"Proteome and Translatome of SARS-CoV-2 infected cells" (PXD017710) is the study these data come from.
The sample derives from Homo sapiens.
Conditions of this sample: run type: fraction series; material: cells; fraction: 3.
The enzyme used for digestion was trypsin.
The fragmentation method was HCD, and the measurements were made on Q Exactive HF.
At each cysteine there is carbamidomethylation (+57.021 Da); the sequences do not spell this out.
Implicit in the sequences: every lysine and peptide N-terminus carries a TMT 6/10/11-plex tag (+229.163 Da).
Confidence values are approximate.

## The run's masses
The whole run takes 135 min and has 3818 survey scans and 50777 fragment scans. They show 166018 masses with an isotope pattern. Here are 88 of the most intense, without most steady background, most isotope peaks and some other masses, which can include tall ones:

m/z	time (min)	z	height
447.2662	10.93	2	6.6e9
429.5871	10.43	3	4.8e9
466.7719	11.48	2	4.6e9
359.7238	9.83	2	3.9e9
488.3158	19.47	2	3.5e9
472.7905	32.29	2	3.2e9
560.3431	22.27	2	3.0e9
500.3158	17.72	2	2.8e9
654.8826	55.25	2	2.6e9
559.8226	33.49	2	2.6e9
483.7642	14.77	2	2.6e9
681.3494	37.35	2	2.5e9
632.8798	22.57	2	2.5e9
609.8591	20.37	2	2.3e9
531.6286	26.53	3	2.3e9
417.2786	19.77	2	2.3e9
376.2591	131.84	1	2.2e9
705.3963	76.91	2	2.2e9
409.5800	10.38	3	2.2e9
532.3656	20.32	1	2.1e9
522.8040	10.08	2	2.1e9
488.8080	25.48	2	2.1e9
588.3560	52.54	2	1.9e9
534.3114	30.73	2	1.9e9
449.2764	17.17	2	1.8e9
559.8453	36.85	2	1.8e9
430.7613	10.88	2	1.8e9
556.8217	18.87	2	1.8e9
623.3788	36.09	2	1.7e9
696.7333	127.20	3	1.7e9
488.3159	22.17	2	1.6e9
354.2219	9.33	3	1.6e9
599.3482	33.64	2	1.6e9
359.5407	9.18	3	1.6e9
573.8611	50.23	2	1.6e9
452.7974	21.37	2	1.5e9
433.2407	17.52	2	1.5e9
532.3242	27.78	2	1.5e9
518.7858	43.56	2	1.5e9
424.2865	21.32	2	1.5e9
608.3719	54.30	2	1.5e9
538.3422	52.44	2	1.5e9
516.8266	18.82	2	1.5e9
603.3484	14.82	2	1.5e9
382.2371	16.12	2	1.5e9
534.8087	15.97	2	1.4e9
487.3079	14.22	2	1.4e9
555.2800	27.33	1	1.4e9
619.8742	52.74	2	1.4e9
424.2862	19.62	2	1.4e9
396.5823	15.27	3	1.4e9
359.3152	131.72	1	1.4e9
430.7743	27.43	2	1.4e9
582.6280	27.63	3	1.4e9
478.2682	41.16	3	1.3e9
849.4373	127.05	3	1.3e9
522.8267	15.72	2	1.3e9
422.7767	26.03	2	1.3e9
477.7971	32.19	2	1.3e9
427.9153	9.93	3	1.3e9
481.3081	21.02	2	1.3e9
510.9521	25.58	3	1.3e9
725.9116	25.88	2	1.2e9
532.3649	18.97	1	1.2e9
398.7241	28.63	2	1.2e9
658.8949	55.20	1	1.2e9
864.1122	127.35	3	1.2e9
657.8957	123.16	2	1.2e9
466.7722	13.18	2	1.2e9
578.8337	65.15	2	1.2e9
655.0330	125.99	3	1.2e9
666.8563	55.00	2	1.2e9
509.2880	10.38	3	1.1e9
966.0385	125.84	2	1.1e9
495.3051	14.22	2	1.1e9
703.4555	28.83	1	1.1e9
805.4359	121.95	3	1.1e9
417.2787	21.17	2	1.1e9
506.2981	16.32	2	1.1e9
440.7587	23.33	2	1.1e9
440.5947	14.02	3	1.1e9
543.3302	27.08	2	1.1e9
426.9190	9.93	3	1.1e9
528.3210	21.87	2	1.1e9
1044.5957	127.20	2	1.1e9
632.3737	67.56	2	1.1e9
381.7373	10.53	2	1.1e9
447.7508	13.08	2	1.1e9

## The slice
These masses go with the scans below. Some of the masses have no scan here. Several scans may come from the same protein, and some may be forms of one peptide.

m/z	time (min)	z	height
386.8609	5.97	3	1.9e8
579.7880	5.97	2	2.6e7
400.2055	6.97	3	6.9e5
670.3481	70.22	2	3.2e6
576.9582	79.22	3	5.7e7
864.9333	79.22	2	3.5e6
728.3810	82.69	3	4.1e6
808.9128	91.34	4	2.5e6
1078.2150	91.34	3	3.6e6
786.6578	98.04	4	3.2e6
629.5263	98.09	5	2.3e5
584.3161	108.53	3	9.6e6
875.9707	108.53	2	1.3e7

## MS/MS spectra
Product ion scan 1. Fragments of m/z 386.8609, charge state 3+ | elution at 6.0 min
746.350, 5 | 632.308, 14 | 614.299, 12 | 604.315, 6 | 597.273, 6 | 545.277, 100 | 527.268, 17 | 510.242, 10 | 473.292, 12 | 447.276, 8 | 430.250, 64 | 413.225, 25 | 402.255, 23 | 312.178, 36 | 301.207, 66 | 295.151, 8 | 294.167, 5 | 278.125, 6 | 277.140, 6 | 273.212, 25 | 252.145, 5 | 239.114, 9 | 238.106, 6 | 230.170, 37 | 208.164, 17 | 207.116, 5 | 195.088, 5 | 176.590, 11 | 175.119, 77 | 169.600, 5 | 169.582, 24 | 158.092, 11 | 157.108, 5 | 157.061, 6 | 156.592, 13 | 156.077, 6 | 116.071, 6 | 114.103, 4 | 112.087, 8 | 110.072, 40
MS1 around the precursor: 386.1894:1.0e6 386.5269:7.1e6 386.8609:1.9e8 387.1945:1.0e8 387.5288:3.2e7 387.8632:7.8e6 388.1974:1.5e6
Candidates, best first:
  AEDSNTHR (99%)
Interpreted peaks: 175.12 y1, 312.18 y2, 156.59 y2(2+), 413.23 y3, 207.12 y3(2+), 527.27 y4, 614.30 y5, 301.21 b1, 430.25 b2, 545.28 b3, 632.31 b4, 746.35 b5, 157.11 y1-18, 158.09 y1-17, 294.17 y2-18, 295.15 y2-17, 510.24 y4-17, 597.27 y5-17, 273.21 a1, 402.26 a2, 604.32 a4, 239.11 internal TH, 110.07 H immonium, 112.09 R-17 immonium, 230.17 intact tag

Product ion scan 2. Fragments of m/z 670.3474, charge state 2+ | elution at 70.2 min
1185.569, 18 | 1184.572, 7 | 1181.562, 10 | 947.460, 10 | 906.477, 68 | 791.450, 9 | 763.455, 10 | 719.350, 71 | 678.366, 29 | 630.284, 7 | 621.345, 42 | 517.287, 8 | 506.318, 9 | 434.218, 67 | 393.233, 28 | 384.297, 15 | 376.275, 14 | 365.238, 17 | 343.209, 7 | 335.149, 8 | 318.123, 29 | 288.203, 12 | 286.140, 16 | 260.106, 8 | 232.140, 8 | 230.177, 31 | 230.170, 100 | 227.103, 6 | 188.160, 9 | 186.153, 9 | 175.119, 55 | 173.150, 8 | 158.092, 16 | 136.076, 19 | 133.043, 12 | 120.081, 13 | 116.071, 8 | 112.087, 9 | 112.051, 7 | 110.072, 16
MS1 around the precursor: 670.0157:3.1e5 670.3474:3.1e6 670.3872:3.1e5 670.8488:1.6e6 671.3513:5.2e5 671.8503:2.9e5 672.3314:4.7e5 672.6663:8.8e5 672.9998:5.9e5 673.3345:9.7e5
Candidates, best first:
  YLDGLDVCR (99%)
Interpreted peaks: 175.12 y1, 335.15 y2, 434.22 y3, 719.35 y6, 947.46 y8, 393.23 b1, 506.32 b2, 621.35 b3, 678.37 b4, 791.45 b5, 906.48 b6, 158.09 y1-17, 318.12 y2-17, 365.24 a1, 763.46 a5, 260.11 internal VC, 286.14 internal LDG, 112.09 R-17 immonium, 133.04 C(cam) immonium, 136.08 Y immonium, 230.17 intact tag

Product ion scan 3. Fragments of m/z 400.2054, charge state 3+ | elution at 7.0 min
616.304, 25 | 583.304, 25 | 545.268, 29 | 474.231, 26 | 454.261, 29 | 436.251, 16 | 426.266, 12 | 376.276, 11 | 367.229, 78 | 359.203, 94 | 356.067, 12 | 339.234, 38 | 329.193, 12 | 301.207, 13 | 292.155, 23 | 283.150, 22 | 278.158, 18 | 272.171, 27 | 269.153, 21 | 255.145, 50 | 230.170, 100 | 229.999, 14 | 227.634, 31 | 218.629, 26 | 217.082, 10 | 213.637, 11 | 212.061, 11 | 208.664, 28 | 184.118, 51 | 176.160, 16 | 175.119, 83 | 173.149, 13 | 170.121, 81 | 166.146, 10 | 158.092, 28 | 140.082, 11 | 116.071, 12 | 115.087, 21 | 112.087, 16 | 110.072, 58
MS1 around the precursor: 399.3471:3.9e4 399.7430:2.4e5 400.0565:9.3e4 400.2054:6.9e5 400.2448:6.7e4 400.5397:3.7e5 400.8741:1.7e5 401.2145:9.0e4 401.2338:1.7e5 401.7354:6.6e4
Candidates, best first:
  HSEAADSPR (99%)
Interpreted peaks: 175.12 y1, 272.17 y2, 359.20 y3, 474.23 y4, 545.27 y5, 616.30 y6, 367.23 b1, 184.12 b1(2+), 454.26 b2, 227.63 b2(2+), 583.30 b3, 292.16 b3(2+), 158.09 y1-17, 255.15 y2-17, 436.25 b2-18, 218.63 b2-18(2+), 283.15 b3-18(2+), 339.23 a1, 426.27 a2, 217.08 internal SE, 110.07 H immonium, 112.09 R-17 immonium, 230.17 intact tag

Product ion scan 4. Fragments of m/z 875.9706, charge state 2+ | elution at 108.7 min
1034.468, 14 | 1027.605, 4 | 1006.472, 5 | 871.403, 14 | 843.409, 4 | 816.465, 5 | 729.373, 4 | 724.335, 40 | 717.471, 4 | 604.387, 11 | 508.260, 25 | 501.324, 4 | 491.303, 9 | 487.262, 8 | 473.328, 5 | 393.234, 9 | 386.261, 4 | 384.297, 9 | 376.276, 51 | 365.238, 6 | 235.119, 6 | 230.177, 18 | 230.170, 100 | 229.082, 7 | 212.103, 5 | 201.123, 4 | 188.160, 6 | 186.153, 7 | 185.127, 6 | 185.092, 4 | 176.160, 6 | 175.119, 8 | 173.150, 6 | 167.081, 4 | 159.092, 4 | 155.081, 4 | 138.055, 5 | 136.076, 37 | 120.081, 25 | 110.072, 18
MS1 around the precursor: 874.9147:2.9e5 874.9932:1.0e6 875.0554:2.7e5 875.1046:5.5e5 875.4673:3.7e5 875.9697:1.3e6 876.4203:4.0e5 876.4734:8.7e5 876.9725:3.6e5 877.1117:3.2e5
Candidates, best first:
  YDTDFYILDK (99%)
Interpreted peaks: 376.28 y1, 491.30 y2, 604.39 y3, 717.47 y4, 1027.61 y6, 393.23 b1, 508.26 b2, 724.34 b4, 871.40 b5, 1034.47 b6, 365.24 a1, 843.41 a5, 1006.47 a6, 120.08 F immonium, 136.08 Y immonium, 230.17 intact tag

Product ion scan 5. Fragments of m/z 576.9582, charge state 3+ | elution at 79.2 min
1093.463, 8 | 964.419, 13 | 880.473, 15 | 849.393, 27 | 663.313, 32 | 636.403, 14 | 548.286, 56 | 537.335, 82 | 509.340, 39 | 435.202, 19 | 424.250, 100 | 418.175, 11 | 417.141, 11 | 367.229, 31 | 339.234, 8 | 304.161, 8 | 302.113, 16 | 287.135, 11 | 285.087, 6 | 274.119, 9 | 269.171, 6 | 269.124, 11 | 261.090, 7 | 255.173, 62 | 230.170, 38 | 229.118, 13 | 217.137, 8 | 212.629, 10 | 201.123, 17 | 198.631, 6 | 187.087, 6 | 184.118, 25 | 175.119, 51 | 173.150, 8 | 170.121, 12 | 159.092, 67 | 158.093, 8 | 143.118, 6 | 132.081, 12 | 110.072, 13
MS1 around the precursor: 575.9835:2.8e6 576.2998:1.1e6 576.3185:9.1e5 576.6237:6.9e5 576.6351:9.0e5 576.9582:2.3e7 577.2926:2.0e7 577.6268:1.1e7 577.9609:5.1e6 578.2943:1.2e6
Candidates, best first:
  HGIVEDWDLMER (99%)
Interpreted peaks: 175.12 y1, 304.16 y2, 435.20 y3, 548.29 y4, 663.31 y5, 849.39 y6, 964.42 y7, 1093.46 y8, 367.23 b1, 184.12 b1(2+), 424.25 b2, 212.63 b2(2+), 537.34 b3, 269.17 b3(2+), 636.40 b4, 880.47 b6, 158.09 y1-17, 287.14 y2-17, 418.18 y3-17, 339.23 a1, 509.34 a3, 201.12 internal VE-28, 229.12 internal VE, 261.09 internal ME, 274.12 internal DW-28, 302.11 internal DW, 417.14 internal DWD, 110.07 H immonium, 159.09 W immonium, 230.17 intact tag

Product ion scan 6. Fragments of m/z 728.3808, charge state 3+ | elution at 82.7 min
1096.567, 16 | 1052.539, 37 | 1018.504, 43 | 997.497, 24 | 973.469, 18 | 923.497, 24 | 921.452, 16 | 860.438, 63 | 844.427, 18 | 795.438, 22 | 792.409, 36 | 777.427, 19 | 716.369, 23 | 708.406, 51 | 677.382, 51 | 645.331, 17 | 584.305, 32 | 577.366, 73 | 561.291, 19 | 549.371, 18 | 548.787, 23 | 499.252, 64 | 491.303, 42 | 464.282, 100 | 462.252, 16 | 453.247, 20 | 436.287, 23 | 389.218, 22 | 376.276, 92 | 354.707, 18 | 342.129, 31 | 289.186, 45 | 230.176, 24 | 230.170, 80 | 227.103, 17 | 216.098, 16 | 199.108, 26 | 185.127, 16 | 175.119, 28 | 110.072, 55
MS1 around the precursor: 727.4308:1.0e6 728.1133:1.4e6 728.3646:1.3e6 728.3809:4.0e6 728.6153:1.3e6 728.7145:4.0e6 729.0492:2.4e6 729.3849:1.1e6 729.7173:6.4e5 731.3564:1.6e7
Candidates, best first: none found

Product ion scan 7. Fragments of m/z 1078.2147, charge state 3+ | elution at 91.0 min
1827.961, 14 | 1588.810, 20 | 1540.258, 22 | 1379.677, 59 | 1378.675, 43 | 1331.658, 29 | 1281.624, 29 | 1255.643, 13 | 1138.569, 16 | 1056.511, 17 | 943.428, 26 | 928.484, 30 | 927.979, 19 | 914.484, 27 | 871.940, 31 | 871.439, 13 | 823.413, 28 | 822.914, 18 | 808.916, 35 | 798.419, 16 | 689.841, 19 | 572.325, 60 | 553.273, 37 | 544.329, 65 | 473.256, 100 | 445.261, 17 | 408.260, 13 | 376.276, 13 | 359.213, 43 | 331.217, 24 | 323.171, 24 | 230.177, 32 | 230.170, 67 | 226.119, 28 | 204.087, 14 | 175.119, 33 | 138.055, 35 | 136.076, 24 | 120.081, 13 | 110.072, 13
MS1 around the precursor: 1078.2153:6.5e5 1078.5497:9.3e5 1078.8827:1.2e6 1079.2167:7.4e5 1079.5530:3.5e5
Candidates, best first:
  ENVPENSRPATGYPLPPQIFNESQYR (90%)
Interpreted peaks: 175.12 y1, 553.27 y4, 943.43 y7, 1056.51 y8, 1281.62 y10, 1378.68 y11, 689.84 y11(2+), 1588.81 y13, 359.21 b1, 473.26 b2, 572.33 b3, 798.42 b5, 822.91 b13(2+), 871.44 b14(2+), 927.98 b15(2+), 1138.57 b8-17, 331.22 a1, 445.26 a2, 544.33 a3, 226.12 internal PQ, 323.17 internal PPQ, 120.08 F immonium, 136.08 Y immonium, 230.17 intact tag, 823.41 b13(2+) iso1, 928.48 b15(2+) iso1, 1379.68 y11 iso1

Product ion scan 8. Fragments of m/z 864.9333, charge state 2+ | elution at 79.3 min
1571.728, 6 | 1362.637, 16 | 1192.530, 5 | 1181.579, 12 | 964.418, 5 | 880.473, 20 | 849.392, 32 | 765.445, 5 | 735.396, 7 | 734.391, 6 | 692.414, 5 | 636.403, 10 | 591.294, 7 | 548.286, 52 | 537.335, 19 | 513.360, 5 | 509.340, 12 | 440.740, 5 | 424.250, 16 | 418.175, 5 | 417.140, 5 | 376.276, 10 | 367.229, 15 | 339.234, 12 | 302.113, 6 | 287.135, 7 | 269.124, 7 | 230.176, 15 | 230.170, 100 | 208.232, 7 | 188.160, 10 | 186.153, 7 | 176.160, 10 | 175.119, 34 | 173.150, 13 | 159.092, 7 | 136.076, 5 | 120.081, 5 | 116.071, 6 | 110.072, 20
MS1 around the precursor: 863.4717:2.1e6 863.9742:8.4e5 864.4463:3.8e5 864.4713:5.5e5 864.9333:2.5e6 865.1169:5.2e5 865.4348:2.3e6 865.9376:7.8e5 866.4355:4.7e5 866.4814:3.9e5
The same neutral mass as scan 5, in a different charge state and at about the same time. Shared peaks include scan 5's b2, b3, b4, b6, y1, y4, y6 and y7.
Candidates, best first:
  HGIVEDWDLMER (99%)
Interpreted peaks: 175.12 y1, 548.29 y4, 849.39 y6, 964.42 y7, 1192.53 y9, 1362.64 y11, 367.23 b1, 424.25 b2, 537.34 b3, 636.40 b4, 765.45 b5, 880.47 b6, 440.74 b6(2+), 1181.58 b8, 591.29 b8(2+), 287.14 y2-17, 418.18 y3-17, 339.23 a1, 509.34 a3, 302.11 internal DW, 417.14 internal DWD, 110.07 H immonium, 159.09 W immonium, 230.17 intact tag

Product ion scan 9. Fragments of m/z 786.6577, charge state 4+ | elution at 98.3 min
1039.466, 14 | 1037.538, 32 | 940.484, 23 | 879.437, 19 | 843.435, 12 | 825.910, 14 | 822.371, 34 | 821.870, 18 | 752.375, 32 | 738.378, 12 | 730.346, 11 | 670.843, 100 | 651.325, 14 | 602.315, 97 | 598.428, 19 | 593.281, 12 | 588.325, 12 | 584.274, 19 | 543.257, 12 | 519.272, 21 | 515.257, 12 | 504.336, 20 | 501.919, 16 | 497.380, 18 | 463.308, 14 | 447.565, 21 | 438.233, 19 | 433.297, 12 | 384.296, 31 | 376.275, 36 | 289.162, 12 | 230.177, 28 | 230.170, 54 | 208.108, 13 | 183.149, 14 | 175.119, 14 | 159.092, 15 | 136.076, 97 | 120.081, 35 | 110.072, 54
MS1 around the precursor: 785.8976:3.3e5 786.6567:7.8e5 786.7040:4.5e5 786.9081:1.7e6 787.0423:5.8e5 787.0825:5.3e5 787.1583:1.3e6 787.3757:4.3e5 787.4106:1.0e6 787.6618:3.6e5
Candidates, best first:
  YLRAEPEDHYFLLTEPPLNTPENR (90%)
Interpreted peaks: 175.12 y1, 289.16 y2, 515.26 y4, 730.35 y6, 843.44 y7, 940.48 y8, 1037.54 y9, 519.27 y9(2+), 602.32 b8(2+), 670.84 b9(2+), 447.57 b9(3+), 752.38 b10(2+), 501.92 b10(3+), 825.91 b11(2+), 110.07 H immonium, 120.08 F immonium, 136.08 Y immonium, 230.17 intact tag

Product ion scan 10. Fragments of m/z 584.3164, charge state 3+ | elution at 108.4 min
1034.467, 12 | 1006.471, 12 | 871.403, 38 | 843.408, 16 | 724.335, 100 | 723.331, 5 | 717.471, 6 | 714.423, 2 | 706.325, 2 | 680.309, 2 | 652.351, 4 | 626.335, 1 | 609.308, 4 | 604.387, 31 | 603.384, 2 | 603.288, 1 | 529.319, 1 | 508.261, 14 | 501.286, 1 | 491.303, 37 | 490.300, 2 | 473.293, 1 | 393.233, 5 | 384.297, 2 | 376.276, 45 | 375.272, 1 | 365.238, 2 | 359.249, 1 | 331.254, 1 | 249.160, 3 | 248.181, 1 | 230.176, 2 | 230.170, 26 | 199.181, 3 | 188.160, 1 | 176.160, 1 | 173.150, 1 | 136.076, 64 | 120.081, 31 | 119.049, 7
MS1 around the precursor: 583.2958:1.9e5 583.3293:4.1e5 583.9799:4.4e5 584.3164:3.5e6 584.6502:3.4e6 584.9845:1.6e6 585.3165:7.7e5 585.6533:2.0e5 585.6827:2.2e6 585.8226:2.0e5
Same neutral mass as scan 4, in a different charge state and at about the same time. Shared peaks include scan 4's b2, b4, b5, b6, y1, y2, y3 and y4.
Candidates, best first:
  YDTDFYILDK (99%)
Interpreted peaks: 376.28 y1, 491.30 y2, 604.39 y3, 717.47 y4, 393.23 b1, 508.26 b2, 609.31 b3, 724.34 b4, 871.40 b5, 1034.47 b6, 359.25 y1-17, 473.29 y2-18, 706.33 b4-18, 365.24 a1, 843.41 a5, 1006.47 a6, 120.08 F immonium, 136.08 Y immonium, 230.17 intact tag

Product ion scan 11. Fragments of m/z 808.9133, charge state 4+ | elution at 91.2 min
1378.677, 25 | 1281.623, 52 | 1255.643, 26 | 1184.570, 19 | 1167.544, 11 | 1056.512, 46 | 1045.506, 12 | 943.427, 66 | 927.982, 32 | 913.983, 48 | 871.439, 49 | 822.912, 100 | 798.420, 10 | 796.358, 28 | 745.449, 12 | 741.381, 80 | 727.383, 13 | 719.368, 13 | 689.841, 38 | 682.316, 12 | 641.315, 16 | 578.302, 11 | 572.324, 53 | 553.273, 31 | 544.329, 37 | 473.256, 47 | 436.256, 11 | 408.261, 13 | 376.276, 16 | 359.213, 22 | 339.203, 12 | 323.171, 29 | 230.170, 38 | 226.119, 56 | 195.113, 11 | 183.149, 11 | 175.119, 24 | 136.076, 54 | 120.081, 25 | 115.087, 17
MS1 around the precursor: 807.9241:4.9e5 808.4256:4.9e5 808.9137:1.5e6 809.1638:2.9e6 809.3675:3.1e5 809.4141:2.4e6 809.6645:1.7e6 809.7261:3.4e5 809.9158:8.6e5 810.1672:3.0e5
The same neutral mass as scan 7, at another charge and at about the same time. Recurring here: scan 7's b15(2+), y1, y4, y7, y8, y10, y11 and y11(2+).
Candidates, best first:
  ENVPENSRPATGYPLPPQIFNESQYR (99%)
Interpreted peaks: 175.12 y1, 553.27 y4, 682.32 y5, 796.36 y6, 943.43 y7, 1056.51 y8, 1184.57 y9, 1281.62 y10, 641.32 y10(2+), 1378.68 y11, 689.84 y11(2+), 359.21 b1, 473.26 b2, 572.32 b3, 798.42 b5, 578.30 b8(2+), 741.38 b12(2+), 822.91 b13(2+), 871.44 b14(2+), 927.98 b15(2+), 1167.54 y9-17, 544.33 a3, 195.11 internal PP, 226.12 internal PQ, 323.17 internal PPQ, 339.20 internal PQI, 436.26 internal LPPQ, 120.08 F immonium, 136.08 Y immonium, 230.17 intact tag

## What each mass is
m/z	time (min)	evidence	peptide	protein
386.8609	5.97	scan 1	AEDSNTHR	DARS1
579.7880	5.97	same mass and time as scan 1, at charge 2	AEDSNTHR	DARS1
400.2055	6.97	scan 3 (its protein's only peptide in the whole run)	HSEAADSPR	TTF2 (rests on one peptide)
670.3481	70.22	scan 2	YLDGLDVCR	GGCX
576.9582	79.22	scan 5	HGIVEDWDLMER	ACTR3
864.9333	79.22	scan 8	HGIVEDWDLMER	ACTR3
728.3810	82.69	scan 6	not assigned	-
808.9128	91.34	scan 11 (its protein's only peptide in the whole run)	ENVPENSRPATGYPLPPQIFNESQYR	SH3BGRL (rests on one peptide)
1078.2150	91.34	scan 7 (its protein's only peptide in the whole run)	ENVPENSRPATGYPLPPQIFNESQYR	SH3BGRL (rests on one peptide)
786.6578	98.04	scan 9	YLRAEPEDHYFLLTEPPLNTPENR	ACTR3
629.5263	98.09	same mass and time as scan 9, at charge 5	YLRAEPEDHYFLLTEPPLNTPENR	ACTR3
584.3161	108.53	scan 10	YDTDFYILDK	DARS1
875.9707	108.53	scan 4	YDTDFYILDK	DARS1

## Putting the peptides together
- Scans 1, 4 and 10: 2 peptides of Aspartate--tRNA ligase, cytoplasmic (DARS1, P14868). These scans cover residues 274-281 and 384-393 of its 501 residues.
- Scans 5, 8 and 9: 2 peptides of Actin-related protein 3 (ACTR3, P61158). These scans cover residues 80-91 and 100-123 of its 418 residues.